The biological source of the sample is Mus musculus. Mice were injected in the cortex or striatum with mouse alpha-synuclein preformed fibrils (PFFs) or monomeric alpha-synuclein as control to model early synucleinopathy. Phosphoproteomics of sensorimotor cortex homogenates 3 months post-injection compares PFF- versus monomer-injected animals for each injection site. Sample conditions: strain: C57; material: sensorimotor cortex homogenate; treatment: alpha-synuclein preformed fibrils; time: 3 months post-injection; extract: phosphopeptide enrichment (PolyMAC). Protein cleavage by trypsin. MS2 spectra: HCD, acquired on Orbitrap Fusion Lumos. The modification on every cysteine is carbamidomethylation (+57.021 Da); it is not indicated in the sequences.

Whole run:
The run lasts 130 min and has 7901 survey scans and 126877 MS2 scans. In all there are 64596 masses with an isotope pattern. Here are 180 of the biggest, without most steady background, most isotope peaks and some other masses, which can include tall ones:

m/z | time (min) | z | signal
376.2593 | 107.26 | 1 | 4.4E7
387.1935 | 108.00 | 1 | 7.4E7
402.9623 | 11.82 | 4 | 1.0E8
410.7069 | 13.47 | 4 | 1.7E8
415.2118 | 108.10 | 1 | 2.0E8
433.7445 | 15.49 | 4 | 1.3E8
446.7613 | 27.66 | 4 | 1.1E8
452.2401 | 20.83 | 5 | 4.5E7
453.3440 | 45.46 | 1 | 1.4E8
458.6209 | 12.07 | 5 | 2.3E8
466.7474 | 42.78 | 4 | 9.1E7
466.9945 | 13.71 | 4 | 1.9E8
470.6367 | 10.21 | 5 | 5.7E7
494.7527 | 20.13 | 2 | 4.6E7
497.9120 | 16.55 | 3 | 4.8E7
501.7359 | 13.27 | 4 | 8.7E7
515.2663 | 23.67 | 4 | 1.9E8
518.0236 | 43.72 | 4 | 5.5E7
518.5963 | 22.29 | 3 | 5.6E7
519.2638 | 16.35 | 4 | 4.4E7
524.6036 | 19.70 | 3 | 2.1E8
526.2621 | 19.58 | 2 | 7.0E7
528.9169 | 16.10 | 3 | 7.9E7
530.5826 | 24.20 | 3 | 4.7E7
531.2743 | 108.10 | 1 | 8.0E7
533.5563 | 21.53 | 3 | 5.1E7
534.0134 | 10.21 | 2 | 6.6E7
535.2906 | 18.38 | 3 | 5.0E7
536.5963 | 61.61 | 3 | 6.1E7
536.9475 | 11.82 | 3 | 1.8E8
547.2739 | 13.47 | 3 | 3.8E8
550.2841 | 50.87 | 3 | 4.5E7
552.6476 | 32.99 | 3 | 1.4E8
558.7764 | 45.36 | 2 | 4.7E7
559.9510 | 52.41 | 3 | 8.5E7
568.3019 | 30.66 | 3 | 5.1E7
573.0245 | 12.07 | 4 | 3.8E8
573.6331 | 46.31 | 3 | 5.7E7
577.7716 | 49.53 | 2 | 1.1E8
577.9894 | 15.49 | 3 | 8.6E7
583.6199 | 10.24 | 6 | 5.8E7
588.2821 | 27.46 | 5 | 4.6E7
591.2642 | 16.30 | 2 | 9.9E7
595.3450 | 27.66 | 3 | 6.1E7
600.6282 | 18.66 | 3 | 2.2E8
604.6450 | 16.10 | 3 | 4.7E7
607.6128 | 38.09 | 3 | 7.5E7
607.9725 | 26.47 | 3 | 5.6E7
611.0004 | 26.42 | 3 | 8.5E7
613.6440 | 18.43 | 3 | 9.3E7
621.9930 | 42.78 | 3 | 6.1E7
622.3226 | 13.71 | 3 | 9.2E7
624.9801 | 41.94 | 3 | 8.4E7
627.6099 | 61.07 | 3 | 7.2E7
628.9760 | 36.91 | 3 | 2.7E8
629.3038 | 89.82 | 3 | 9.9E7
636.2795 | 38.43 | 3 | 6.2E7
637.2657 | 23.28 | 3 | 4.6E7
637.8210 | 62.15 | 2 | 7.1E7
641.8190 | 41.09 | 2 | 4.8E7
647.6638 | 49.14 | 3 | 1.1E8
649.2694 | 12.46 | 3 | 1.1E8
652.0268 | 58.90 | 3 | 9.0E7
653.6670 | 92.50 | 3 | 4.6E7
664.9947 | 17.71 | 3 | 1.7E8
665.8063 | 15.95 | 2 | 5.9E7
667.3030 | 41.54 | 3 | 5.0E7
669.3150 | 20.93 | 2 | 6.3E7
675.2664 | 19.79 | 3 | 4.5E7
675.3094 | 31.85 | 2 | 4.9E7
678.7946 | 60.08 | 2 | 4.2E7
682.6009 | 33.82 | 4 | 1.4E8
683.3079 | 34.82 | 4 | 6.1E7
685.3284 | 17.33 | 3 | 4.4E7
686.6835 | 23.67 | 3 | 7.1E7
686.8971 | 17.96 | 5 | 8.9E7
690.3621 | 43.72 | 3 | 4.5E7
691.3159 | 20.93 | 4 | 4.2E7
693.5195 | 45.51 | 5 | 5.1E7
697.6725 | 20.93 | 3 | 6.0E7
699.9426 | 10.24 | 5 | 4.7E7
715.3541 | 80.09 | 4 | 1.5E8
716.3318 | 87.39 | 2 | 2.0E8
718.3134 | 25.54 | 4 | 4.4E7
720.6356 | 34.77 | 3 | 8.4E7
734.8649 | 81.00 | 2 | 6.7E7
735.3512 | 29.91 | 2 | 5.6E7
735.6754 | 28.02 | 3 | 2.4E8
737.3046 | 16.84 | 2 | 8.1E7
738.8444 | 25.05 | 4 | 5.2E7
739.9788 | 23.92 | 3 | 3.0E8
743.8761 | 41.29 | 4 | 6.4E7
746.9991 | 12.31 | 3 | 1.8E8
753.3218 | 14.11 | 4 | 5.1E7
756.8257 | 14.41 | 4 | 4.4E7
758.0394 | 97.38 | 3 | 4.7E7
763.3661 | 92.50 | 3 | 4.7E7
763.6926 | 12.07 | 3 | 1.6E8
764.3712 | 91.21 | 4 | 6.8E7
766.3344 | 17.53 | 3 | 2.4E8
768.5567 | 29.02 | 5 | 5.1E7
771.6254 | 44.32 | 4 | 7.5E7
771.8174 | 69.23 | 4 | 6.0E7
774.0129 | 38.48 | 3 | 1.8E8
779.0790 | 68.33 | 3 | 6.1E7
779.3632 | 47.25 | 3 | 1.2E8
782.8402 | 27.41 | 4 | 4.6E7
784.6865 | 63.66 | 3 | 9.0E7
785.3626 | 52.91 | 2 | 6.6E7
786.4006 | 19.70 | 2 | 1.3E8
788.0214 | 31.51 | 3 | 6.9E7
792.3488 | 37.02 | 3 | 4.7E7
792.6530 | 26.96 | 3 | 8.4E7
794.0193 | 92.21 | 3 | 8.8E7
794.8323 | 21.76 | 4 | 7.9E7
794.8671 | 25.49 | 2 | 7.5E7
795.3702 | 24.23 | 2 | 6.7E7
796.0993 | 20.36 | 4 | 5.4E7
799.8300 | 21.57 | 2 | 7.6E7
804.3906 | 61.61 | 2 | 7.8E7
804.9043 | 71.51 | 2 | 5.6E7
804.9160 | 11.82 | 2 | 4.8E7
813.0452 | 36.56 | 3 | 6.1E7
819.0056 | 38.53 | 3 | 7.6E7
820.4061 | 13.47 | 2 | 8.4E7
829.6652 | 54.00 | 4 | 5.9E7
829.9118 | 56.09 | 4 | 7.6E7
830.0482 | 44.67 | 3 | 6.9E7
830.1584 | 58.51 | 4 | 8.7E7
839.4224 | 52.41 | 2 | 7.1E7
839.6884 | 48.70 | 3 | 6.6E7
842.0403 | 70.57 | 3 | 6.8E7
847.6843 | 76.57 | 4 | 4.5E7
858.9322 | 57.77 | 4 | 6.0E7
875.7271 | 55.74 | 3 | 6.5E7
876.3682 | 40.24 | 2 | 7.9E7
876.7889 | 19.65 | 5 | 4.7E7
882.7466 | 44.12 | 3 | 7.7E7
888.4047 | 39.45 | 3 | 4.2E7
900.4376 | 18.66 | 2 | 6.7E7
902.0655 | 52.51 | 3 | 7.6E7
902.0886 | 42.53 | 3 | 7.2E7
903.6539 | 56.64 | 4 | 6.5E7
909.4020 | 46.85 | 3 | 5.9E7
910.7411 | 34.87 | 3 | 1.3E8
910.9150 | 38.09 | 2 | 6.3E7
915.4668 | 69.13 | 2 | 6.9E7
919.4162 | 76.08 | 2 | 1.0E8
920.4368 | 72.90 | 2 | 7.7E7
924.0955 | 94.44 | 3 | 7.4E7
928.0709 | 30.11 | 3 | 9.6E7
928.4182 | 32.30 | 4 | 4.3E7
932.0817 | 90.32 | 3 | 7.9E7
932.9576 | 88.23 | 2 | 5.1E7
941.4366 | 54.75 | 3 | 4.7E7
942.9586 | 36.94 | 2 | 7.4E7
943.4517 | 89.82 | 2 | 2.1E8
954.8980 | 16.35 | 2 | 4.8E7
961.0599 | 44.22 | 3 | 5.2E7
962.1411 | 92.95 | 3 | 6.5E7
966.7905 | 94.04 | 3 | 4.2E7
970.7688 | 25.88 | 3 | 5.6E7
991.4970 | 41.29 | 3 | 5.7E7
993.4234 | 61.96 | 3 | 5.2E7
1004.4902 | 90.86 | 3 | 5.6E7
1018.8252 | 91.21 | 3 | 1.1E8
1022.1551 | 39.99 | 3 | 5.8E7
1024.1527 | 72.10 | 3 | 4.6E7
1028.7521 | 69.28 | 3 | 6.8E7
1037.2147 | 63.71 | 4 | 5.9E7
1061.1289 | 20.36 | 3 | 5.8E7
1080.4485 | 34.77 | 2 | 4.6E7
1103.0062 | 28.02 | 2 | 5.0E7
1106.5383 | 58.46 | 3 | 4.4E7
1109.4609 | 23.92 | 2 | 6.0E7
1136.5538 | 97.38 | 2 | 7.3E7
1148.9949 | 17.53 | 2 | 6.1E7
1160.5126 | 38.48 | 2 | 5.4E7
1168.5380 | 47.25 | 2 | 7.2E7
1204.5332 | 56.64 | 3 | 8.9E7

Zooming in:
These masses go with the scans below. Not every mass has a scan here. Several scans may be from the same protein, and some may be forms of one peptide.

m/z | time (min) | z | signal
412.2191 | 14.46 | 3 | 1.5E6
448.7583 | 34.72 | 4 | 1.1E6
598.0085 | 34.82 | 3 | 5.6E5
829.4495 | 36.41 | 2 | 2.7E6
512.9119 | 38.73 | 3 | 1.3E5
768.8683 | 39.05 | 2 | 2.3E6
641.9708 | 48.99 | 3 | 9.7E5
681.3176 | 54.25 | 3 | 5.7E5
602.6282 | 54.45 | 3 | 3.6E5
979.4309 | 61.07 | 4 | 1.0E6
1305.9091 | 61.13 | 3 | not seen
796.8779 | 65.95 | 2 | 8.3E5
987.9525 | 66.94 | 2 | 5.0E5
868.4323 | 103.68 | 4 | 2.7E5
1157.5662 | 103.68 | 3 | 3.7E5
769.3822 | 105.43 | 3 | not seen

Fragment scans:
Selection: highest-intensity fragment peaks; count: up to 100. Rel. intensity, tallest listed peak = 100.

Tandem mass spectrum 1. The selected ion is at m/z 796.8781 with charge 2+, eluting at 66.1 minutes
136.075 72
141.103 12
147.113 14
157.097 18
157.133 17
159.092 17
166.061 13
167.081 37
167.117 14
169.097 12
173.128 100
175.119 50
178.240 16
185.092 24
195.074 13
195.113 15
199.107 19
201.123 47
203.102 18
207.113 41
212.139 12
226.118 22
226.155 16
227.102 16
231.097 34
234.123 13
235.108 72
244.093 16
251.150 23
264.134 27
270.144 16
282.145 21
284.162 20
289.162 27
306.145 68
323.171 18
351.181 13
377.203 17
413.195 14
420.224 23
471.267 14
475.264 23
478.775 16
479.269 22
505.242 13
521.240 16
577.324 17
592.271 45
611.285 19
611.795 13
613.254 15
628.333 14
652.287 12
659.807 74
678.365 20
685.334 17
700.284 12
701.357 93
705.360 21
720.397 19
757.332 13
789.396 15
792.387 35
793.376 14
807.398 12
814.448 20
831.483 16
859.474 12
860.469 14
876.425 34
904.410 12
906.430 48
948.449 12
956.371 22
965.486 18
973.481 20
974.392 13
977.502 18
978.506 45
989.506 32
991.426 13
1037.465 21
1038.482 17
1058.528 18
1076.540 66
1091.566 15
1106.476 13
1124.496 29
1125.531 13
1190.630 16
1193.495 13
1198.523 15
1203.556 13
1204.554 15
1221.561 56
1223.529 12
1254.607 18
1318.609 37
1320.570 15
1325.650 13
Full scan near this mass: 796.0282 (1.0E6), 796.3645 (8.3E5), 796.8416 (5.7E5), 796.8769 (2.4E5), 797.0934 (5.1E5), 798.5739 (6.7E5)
Top hit: YAALSLS(+79.97)ETSLTEK
Est. probability: 90%
Not ruled out: YAALS(+79.97)LSETSLTEK (5%)
The peaks do not settle the modification site.
Source protein: Apical junction component 1 homolog (Ajm1, A2AJA9)
Matched peaks, assuming the first:
147.113  y1
377.203  y3
577.324  y5
678.365  y6
807.398  y7
235.108  b2
306.145  b3
789.396  y7-H2O
876.425  y8-H3PO4
989.506  y9-H3PO4
1076.540  y10-H3PO4
1198.523  b11-H2O
207.113  a2
136.075  Y immonium

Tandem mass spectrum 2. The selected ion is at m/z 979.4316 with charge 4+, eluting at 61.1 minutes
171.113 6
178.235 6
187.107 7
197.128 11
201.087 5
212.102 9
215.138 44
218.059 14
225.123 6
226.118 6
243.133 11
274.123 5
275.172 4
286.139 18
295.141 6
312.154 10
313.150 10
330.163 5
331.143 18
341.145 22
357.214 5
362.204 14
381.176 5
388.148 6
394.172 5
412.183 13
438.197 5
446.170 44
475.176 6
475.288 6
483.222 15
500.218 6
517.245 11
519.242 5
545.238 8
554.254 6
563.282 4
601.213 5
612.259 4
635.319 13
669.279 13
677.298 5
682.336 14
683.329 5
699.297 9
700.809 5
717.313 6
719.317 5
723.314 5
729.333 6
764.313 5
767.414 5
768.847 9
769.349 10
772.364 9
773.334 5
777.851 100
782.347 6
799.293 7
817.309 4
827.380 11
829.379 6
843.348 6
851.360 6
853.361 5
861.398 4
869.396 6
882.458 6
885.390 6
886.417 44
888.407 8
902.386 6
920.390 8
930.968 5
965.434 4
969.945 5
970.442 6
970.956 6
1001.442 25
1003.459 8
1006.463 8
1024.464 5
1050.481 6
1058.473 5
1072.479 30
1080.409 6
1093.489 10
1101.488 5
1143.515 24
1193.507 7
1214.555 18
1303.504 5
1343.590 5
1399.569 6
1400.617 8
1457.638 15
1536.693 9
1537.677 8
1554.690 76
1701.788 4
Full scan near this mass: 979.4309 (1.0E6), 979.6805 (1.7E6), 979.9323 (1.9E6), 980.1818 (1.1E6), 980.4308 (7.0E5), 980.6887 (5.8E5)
Top hit: ELSSGQDVAHS(+79.97)PQESALCGLDVPGGEAAADGGHCLSQK
Est. probability: 55%
Not ruled out: ELSSGQDVAHSPQES(+79.97)ALCGLDVPGGEAAADGGHCLSQK (40%)
The peaks do not settle the modification site.
Source protein: RNA N(6)-adenosine-methyltransferase METTL16 (Mettl16, Q9CQG2)
Matched peaks, assuming the first:
275.172  y2
362.204  y3
475.288  y4
635.319  y5
772.364  y6
886.417  y8
1001.442  y9
1072.479  y10
1143.515  y11
1214.555  y12
1343.590  y13
1400.617  y14
700.809  y14++
1457.638  y15
729.333  y15++
1554.690  y16
777.851  y16++
827.380  y17++
969.945  y20++
243.133  b2
330.163  b3
717.313  b7
1024.464  b10
1536.693  y16-H2O
1537.677  y16-NH3
768.847  y16-H2O++
769.349  y16-NH3++
225.123  b2-H2O
312.154  b3-H2O
699.297  b7-H2O
869.396  b9-H2O
1006.463  b10-H2O
1093.489  b11-H3PO4
1399.569  b13-NH3
764.313  b14-H2O++
843.348  b16-H2O++
215.138  a2
171.113  int VA
197.128  int VP
201.087  int EA
212.102  int PGG
218.059  int CG
226.118  int PQ
274.123  int LC
286.139  int DVA
331.143  int LCG
341.145  int PGGE
388.148  int SGQD
412.183  int PGGEA
446.170  int CGLD
483.222  int PGGEAA
970.442  y20++ 13C

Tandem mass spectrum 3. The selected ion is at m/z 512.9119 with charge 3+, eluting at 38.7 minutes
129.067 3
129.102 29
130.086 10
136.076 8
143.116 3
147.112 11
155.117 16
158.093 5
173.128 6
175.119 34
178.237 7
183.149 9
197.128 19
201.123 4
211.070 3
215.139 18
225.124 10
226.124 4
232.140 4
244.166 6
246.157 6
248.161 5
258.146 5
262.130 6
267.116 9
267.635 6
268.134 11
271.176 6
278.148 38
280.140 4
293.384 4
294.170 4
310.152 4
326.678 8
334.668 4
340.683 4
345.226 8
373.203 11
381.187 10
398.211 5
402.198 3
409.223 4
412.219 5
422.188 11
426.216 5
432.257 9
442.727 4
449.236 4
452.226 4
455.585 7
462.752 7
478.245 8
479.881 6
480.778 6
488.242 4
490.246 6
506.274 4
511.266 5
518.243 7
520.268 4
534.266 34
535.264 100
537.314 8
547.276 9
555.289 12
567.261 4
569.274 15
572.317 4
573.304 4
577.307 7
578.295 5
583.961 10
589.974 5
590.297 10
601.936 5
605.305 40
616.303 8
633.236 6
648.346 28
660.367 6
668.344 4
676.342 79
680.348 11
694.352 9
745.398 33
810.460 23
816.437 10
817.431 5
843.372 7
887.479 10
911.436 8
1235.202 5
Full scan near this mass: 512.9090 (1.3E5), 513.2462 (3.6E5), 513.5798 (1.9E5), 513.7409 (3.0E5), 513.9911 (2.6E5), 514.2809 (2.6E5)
Top hit: ELATHAAPLGS(+79.97)YAR
Est. probability: 99%
Not ruled out: -
Source protein: Apical junction component 1 homolog (Ajm1, A2AJA9)
Matched peaks:
175.119  y1
246.157  y2
409.223  y3
633.236  y5
843.372  y7
422.188  y7++
694.352  b7
158.093  y1-NH3
478.245  y4-H3PO4
535.264  y5-H3PO4
268.134  y5-H3PO4++
648.346  y6-H3PO4
745.398  y7-H3PO4
373.203  y7-H3PO4++
816.437  y8-H3PO4
887.479  y9-H3PO4
225.124  b2-H2O
534.266  b5-H2O
267.635  b5-H2O++
605.305  b6-H2O
676.342  b7-H2O
215.139  a2
280.140  int HAA
310.152  int ATH
381.187  int ATHA
136.076  Y immonium

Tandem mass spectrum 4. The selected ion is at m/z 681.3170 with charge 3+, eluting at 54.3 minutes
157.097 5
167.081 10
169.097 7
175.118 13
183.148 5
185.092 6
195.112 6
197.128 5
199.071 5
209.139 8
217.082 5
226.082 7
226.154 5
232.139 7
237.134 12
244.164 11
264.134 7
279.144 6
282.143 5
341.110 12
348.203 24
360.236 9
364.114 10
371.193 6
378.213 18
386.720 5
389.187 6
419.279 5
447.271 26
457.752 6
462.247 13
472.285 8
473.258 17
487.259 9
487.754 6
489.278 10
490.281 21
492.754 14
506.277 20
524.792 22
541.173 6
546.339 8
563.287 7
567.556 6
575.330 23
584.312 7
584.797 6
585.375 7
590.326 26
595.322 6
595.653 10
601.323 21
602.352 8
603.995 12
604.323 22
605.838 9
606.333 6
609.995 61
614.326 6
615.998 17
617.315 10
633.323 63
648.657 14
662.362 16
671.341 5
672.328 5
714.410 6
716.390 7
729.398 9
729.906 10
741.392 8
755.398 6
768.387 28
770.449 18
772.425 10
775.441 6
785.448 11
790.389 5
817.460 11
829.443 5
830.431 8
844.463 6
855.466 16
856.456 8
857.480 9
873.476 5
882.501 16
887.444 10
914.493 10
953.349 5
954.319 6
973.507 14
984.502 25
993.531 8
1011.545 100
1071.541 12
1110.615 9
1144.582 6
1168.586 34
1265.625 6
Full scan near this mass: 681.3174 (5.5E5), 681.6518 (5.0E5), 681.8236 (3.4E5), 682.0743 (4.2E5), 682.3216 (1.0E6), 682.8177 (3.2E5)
Top hit: RYAALSLS(+79.97)ETS(+79.97)LTEKGR
Est. probability: 95%
Not ruled out: -
Source protein: Apical junction component 1 homolog (Ajm1, A2AJA9)
Matched peaks:
175.118  y1
232.139  y2
360.236  y3
489.278  y4
590.326  y5
462.247  b4
575.330  b5
662.362  b6
775.441  b7
772.425  y7-H3PO4
386.720  y7-H3PO4++
873.476  y8-H3PO4
844.463  b8-H3PO4
973.507  b9-H3PO4
487.259  b9-H3PO4++
648.657  precursor-H3PO4+++

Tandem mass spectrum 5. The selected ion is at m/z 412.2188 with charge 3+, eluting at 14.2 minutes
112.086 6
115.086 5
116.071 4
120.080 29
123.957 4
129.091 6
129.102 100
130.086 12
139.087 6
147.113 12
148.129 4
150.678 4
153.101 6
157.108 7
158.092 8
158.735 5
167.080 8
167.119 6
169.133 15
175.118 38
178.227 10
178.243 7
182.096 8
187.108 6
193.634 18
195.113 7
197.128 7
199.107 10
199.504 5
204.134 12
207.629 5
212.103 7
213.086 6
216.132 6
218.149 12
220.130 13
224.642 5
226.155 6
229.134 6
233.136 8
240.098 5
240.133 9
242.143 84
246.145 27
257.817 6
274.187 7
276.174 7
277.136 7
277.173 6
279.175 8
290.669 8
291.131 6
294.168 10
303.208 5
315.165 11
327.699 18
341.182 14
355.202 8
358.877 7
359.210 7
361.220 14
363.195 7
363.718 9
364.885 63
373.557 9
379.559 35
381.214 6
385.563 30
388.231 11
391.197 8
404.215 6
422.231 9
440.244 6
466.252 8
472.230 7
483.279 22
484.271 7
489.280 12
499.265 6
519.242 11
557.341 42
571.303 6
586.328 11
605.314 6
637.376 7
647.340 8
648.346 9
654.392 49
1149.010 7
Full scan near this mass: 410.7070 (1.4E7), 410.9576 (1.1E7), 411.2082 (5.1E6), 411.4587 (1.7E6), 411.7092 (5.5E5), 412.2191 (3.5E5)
Top hit: RRTS(+79.97)PPVSVR
Est. probability: 95%
Not ruled out: RRT(+79.97)SPPVSVR (5%)
The peaks do not settle the modification site.
Source protein: Syntaphilin (Snph, Q80U23)
Matched peaks, assuming the first:
175.118  y1
274.187  y2
361.220  y3
557.341  y5
279.175  y5++
654.392  y6
327.699  y6++
157.108  b2++
207.629  b3++
291.131  b4++
158.092  y1-NH3
483.279  b4-H3PO4
242.143  b4-H3PO4++
290.669  b5-H3PO4++
472.230  b8-H2O++
379.559  precursor-H3PO4+++
381.214  int PPVS
112.086  R-NH3 immonium

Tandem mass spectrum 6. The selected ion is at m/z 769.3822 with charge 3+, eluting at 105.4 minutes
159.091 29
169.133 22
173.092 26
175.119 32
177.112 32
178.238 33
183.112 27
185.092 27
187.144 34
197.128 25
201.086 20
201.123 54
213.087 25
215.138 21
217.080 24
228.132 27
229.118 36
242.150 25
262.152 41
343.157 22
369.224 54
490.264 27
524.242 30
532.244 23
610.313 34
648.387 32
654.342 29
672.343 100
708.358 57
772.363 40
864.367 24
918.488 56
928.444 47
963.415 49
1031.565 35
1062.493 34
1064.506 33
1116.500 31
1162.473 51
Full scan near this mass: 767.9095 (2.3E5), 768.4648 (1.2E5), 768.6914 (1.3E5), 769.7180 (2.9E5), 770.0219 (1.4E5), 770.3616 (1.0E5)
Top hit: (-17.03)-QRS(+79.97)LEQLDELITDLVIDSR
Est. probability: 90%
Not ruled out: -
Source protein: Apical junction component 1 homolog (Ajm1, A2AJA9)
Matched peaks:
175.119  y1
262.152  y2
490.264  y4
918.488  y8
1031.565  y9
1162.473  b9
1064.506  b9-H3PO4

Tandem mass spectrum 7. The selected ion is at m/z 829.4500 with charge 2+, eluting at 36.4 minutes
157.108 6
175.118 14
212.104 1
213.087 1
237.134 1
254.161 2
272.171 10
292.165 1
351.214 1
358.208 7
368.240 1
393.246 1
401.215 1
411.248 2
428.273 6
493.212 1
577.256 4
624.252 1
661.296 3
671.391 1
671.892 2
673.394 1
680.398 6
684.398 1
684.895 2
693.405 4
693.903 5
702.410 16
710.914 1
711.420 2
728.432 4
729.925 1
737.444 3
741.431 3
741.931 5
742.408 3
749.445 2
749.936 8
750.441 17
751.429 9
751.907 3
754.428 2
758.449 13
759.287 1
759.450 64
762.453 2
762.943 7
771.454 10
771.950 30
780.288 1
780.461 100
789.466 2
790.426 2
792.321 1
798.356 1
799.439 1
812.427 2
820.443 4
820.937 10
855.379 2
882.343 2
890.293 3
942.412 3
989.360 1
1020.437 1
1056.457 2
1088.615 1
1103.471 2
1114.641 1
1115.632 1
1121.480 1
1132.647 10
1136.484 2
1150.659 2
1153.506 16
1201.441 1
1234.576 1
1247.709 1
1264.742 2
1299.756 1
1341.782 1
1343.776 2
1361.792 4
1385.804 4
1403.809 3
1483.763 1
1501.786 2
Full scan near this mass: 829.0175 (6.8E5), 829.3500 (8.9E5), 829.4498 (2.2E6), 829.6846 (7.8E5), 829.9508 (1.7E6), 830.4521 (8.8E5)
Top hit: RPPVVVNLSTS(+79.97)PRR
Est. probability: 65%
Not ruled out: RPPVVVNLS(+79.97)TSPRR (15%); RPPVVVNLST(+79.97)SPRR (5%)
The peaks do not settle the modification site.
Source protein: Apical junction component 1 homolog (Ajm1, A2AJA9)
Matched peaks, assuming the first:
175.118  y1
428.273  y3
1501.786  y13
254.161  b2
351.214  b3
762.453  b7
1483.763  b13
157.108  y1-H2O
411.248  y3-NH3
577.256  y4-H2O
1403.809  y13-H3PO4
702.410  y13-H3PO4++
237.134  b2-NH3
1132.647  b11-H3PO4
1385.804  b13-H3PO4
693.405  b13-H3PO4++
780.461  precursor-H3PO4++
820.443  precursor-H2O++
820.937  precursor-NH3++
393.246  int PPVV
693.903  b13-H3PO4++ 13C

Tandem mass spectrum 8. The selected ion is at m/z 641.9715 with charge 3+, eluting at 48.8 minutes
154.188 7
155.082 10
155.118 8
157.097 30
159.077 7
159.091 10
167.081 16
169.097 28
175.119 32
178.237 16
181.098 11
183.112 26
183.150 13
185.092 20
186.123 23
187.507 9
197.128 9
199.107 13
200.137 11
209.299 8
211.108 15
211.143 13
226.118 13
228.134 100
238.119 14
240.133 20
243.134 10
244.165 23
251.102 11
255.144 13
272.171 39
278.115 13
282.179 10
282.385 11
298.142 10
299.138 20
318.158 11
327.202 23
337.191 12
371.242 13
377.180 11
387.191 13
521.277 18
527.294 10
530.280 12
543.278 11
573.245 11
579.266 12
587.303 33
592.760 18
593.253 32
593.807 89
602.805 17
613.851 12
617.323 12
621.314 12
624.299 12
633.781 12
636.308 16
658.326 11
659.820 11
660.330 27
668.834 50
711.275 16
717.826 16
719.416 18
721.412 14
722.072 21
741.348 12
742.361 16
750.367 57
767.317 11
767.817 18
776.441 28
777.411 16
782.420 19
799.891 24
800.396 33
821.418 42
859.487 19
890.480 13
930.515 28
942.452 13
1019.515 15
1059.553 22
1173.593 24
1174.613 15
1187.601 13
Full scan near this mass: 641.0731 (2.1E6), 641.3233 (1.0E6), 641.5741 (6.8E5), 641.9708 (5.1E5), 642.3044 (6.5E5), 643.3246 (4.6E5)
Top hit: INVYYNEAT(+79.97)GGKYVPR
Est. probability: 99%
Not ruled out: -
Source protein: Tubulin beta-4B chain (Tubb4b, P68372)
Matched peaks:
175.119  y1
272.171  y2
371.242  y3
186.123  y3++
719.416  y6
776.441  y7
579.266  y10++
717.826  y12++
228.134  b2
327.202  b3
255.144  y2-NH3
930.515  y9-H3PO4
1059.553  y10-H3PO4
530.280  y10-H3PO4++
1173.593  y11-H3PO4
587.303  y11-H3PO4++
668.834  y12-H3PO4++
750.367  y13-H3PO4++
799.891  y14-H3PO4++
211.108  b2-NH3
200.137  a2
377.180  int NVY
800.396  y14-H3PO4++ 13C

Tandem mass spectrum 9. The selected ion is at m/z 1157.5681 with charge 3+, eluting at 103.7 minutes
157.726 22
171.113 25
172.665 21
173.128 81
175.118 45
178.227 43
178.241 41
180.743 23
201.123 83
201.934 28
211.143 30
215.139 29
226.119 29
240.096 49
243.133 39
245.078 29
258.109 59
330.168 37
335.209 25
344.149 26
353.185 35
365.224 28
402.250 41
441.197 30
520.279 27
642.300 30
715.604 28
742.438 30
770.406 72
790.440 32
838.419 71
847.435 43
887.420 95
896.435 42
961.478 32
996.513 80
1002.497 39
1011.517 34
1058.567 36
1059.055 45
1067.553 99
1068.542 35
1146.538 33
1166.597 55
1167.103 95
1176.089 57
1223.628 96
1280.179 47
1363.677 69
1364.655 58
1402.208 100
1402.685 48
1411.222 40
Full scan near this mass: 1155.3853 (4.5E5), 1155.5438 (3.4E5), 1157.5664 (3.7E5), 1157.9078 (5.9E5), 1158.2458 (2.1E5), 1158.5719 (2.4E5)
Top hit: SLEQLDELITDLVIDSRS(+79.97)PAQAPEPAAEGLGR
Est. probability: 70%
Not ruled out: SLEQLDELITDLVIDS(+79.97)RSPAQAPEPAAEGLGR (15%)
The peaks do not settle the modification site.
Source protein: Apical junction component 1 homolog (Ajm1, A2AJA9)
Matched peaks, assuming the first:
175.118  y1
402.250  y4
770.406  y8
996.513  y10
1067.553  y11
1363.677  y14
887.420  y17++
201.123  b2
330.168  b3
838.419  y17-H3PO4++
1058.567  y21-H3PO4++
1166.597  y23-H3PO4++
441.197  b4-NH3
173.128  a2
240.096  int AEG-H2O
258.109  int AEG
1167.103  y23-H3PO4++ 13C

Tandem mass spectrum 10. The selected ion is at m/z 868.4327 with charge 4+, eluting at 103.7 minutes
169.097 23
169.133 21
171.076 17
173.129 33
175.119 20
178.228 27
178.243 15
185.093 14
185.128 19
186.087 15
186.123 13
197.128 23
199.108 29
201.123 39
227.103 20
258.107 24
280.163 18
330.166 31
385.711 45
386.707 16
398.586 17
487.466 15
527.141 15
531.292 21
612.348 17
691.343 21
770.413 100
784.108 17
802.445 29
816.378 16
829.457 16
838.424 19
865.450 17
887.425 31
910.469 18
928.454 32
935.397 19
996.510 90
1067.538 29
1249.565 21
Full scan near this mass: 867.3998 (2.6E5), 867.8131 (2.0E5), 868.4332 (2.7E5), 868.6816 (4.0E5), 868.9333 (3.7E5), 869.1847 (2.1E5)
Top hit: SLEQLDELITDLVIDSRS(+79.97)PAQAPEPAAEGLGR
Est. probability: 75%
Not ruled out: SLEQLDELITDLVIDS(+79.97)RSPAQAPEPAAEGLGR (15%)
The peaks do not settle the modification site.
Source protein: Apical junction component 1 homolog (Ajm1, A2AJA9)
Matched peaks, assuming the first:
175.119  y1
531.292  y5
770.413  y8
385.711  y8++
996.510  y10
1067.538  y11
887.425  y17++
201.123  b2
330.166  b3
928.454  b8
838.424  y17-H3PO4++
173.129  a2
169.097  int PA
199.108  int PE-CO
227.103  int PE
258.107  int EQ

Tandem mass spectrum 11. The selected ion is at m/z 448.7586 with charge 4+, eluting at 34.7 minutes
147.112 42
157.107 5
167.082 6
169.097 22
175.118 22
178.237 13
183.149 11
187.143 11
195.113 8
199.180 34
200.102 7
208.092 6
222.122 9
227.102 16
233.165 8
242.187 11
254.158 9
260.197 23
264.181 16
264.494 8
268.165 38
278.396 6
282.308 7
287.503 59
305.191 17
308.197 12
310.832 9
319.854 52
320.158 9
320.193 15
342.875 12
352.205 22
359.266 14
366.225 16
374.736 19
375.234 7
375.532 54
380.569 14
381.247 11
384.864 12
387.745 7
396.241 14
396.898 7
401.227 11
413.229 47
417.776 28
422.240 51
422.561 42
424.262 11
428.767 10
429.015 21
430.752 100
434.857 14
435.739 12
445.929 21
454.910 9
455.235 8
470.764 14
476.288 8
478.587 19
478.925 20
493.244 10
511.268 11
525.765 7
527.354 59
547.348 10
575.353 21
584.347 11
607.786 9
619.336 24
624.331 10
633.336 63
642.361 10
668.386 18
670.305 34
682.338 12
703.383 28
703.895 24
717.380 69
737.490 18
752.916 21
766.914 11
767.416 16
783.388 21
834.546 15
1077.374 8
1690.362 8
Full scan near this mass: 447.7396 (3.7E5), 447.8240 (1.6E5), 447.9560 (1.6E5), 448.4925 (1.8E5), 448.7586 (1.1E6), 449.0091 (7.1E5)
Top hit: RPQRPRS(+79.97)PPLPAVIK
Est. probability: 99%
Not ruled out: -
Source protein: ATPase MORC2A (Morc2a, Q69ZX6)
Matched peaks:
147.112  y1
260.197  y2
359.266  y3
527.354  y5
264.181  y5++
737.490  y7
834.546  y8
417.776  y8++
254.158  b2
396.241  b6++
264.494  b6+++
320.158  b7+++
384.864  b9+++
633.336  b10++
422.561  b10+++
454.910  b11+++
717.380  b12++
478.587  b12+++
766.914  b13++
242.187  y2-H2O
619.336  y11-NH3++
430.752  b7-H3PO4++
584.347  b10-H3PO4++
624.331  b10-H2O++
668.386  b12-H3PO4++
424.262  precursor-H3PO4++++
268.165  int PAV
308.197  int PPL
381.247  int LPAV
476.288  int PPLPA
575.353  int PPLPAV
478.925  b12+++ 13C
767.416  b13++ 13C

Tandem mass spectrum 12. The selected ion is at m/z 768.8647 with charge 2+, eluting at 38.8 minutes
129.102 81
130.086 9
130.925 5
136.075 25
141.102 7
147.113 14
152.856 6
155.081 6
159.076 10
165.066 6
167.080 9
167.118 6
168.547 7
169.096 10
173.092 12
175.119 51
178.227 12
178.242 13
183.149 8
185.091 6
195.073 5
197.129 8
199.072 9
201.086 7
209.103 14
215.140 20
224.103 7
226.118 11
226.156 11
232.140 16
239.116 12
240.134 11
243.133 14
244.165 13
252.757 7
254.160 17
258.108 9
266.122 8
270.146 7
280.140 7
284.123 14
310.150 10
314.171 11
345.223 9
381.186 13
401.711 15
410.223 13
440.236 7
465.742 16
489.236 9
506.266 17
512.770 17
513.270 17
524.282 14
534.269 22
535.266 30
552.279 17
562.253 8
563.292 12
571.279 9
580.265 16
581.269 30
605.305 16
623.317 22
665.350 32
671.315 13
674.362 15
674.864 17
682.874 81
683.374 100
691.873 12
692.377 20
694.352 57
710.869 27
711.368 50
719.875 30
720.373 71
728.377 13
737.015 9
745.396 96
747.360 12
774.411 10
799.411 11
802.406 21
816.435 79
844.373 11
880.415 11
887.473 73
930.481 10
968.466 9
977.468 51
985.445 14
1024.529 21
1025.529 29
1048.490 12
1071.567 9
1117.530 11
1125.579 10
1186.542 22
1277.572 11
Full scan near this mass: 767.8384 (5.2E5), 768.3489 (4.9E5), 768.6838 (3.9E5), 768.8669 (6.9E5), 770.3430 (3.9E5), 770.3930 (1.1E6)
Top hit: ELATHAAPLGS(+79.97)YAR
Est. probability: 99%
Not ruled out: -
Source protein: Apical junction component 1 homolog (Ajm1, A2AJA9)
Matched peaks:
175.119  y1
985.445  y9
243.133  b2
314.171  b3
552.279  b5
623.317  b6
694.352  b7
535.266  y5-H3PO4
745.396  y7-H3PO4
816.435  y8-H3PO4
887.473  y9-H3PO4
1024.529  y10-H3PO4
512.770  y10-H3PO4++
1125.579  y11-H3PO4
563.292  y11-H3PO4++
1277.572  y12-NH3
534.269  b5-H2O
605.305  b6-H2O
215.140  a2
524.282  a5
719.875  precursor-H3PO4++
240.134  int AAP
280.140  int HAA
310.150  int ATH
381.186  int ATHA
136.075  Y immonium
513.270  y10-H3PO4++ 13C

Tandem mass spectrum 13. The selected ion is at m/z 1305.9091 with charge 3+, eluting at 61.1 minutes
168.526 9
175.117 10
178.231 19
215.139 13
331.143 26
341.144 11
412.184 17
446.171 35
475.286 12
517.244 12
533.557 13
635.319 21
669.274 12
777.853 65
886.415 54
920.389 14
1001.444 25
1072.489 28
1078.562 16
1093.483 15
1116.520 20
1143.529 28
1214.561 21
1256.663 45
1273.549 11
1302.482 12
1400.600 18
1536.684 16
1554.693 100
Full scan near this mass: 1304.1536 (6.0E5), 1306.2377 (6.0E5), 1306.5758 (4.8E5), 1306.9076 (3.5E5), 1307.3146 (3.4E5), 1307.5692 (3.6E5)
Top hit: ELSSGQDVAHS(+79.97)PQESALCGLDVPGGEAAADGGHCLSQK selected as M+1
Est. probability: 40%
Not ruled out: ELSS(+79.97)GQDVAHSPQESALCGLDVPGGEAAADGGHCLSQK selected as M+1 (20%); ELS(+79.97)SGQDVAHSPQESALCGLDVPGGEAAADGGHCLSQK selected as M+1 (15%); ELSSGQDVAHSPQES(+79.97)ALCGLDVPGGEAAADGGHCLSQK selected as M+1 (10%)
The peaks do not settle the modification site.
Source protein: RNA N(6)-adenosine-methyltransferase METTL16 (Mettl16, Q9CQG2)
Matched peaks, assuming the first:
475.286  y4
635.319  y5
886.415  y8
1001.444  y9
1072.489  y10
1143.529  y11
1214.561  y12
1400.600  y14
1554.693  y16
777.853  y16++
1536.684  y16-H2O
1093.483  b11-H3PO4
215.139  a2
331.143  int LCG
341.144  int PGGE
412.184  int PGGEA
446.171  int CGLD

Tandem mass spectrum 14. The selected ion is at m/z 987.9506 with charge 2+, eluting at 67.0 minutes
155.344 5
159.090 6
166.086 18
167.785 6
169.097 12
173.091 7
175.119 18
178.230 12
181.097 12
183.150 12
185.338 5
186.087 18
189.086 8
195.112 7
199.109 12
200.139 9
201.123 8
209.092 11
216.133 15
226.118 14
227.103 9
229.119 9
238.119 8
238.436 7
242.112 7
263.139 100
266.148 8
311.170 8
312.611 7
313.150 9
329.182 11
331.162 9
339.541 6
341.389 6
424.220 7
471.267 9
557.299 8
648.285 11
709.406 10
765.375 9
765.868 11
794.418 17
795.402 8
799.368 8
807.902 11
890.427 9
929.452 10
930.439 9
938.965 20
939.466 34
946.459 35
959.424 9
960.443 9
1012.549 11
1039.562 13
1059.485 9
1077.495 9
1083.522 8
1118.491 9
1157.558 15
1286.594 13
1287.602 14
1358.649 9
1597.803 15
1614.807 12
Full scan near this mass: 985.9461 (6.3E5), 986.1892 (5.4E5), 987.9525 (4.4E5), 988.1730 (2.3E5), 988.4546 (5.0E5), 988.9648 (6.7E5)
Top hit: SKDTTDELS(+79.97)VVEAKEPF
Est. probability: 98%
Not ruled out: -
Source protein: Gap junction gamma-3 protein (Gjc3, Q921C1)
Matched peaks:
166.086  y1
263.139  y2
216.133  b2
331.162  b3
648.285  b6
890.427  b8
199.109  b2-NH3
313.150  b3-H2O
959.424  b9-H3PO4
1157.558  b11-H3PO4
1286.594  b12-H3PO4
1614.807  b15-H3PO4
807.902  b15-H3PO4++
938.965  precursor-H3PO4++
311.170  int EAK-H2O
329.182  int EAK
939.466  precursor-H3PO4++ 13C
1287.602  b12-H3PO4 13C

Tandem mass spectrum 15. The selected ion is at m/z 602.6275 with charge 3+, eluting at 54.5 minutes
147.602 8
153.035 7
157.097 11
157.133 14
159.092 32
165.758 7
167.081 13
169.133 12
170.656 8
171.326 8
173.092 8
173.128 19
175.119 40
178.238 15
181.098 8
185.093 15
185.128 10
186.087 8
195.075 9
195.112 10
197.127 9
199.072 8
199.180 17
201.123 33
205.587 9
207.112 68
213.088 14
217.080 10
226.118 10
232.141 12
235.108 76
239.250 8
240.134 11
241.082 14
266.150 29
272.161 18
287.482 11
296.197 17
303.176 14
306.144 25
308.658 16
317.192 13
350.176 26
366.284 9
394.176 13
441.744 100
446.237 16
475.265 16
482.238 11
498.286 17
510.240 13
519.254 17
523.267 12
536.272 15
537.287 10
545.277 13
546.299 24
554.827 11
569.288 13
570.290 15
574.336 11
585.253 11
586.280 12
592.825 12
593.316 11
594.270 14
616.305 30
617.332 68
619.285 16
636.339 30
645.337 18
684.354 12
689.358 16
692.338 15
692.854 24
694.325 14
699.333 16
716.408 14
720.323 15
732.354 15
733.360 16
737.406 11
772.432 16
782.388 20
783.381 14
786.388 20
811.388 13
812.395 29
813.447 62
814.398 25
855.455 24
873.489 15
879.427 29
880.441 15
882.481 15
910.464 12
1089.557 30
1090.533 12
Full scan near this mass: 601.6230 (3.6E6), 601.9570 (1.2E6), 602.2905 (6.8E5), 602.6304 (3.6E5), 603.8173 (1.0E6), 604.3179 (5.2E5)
Top hit: YAALSLSETSLT(+79.97)EKGR
Est. probability: 70%
Not ruled out: YAALSLSETS(+79.97)LTEKGR (25%)
The peaks do not settle the modification site.
Source protein: Apical junction component 1 homolog (Ajm1, A2AJA9)
Matched peaks, assuming the first:
175.119  y1
232.141  y2
783.381  y6
594.270  y10++
694.325  y12++
786.388  y14++
235.108  b2
306.144  b3
772.432  y7-H3PO4
873.489  y8-H3PO4
1089.557  y10-H3PO4
545.277  y10-H3PO4++
645.337  y12-H3PO4++
737.406  y14-H3PO4++
207.112  a2
272.161  int ALS

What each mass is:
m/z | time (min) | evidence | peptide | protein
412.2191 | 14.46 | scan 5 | RRTS(+79.97)PPVSVR (site uncertain) | Snph
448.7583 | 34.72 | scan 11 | RPQRPRS(+79.97)PPLPAVIK | Morc2a
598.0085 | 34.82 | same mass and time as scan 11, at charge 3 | RPQRPRS(+79.97)PPLPAVIK | Morc2a
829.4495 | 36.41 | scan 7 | RPPVVVNLSTS(+79.97)PRR (site uncertain) | Ajm1
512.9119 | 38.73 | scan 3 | ELATHAAPLGS(+79.97)YAR | Ajm1
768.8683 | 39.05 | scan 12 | ELATHAAPLGS(+79.97)YAR | Ajm1
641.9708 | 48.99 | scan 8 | INVYYNEAT(+79.97)GGKYVPR | Tubb4b
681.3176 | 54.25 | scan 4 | RYAALSLS(+79.97)ETS(+79.97)LTEKGR | Ajm1
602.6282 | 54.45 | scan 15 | YAALSLSETSLT(+79.97)EKGR (site uncertain) | Ajm1
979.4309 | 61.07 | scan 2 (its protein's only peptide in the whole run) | ELSSGQDVAHS(+79.97)PQESALCGLDVPGGEAAADGGHCLSQK (site uncertain) | Mettl16 (rests on one peptide)
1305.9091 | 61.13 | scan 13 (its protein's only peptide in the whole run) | ELSSGQDVAHS(+79.97)PQESALCGLDVPGGEAAADGGHCLSQK selected as M+1 (site uncertain) | Mettl16 (rests on one peptide)
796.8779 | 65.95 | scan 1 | YAALSLS(+79.97)ETSLTEK (site uncertain) | Ajm1
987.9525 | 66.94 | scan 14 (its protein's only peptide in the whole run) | SKDTTDELS(+79.97)VVEAKEPF | Gjc3 (rests on one peptide)
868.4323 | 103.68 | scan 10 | SLEQLDELITDLVIDSRS(+79.97)PAQAPEPAAEGLGR (site uncertain) | Ajm1
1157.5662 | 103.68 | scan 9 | SLEQLDELITDLVIDSRS(+79.97)PAQAPEPAAEGLGR (site uncertain) | Ajm1
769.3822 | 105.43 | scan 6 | (-17.03)-QRS(+79.97)LEQLDELITDLVIDSR | Ajm1

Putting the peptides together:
- Scans 1, 3, 4, 6, 7, 9, 10, 12 and 15: 7 peptides of Apical junction component 1 homolog (Ajm1, A2AJA9). These scans cover residues 489-518, 574-607 and 784-797 of its 974 residues.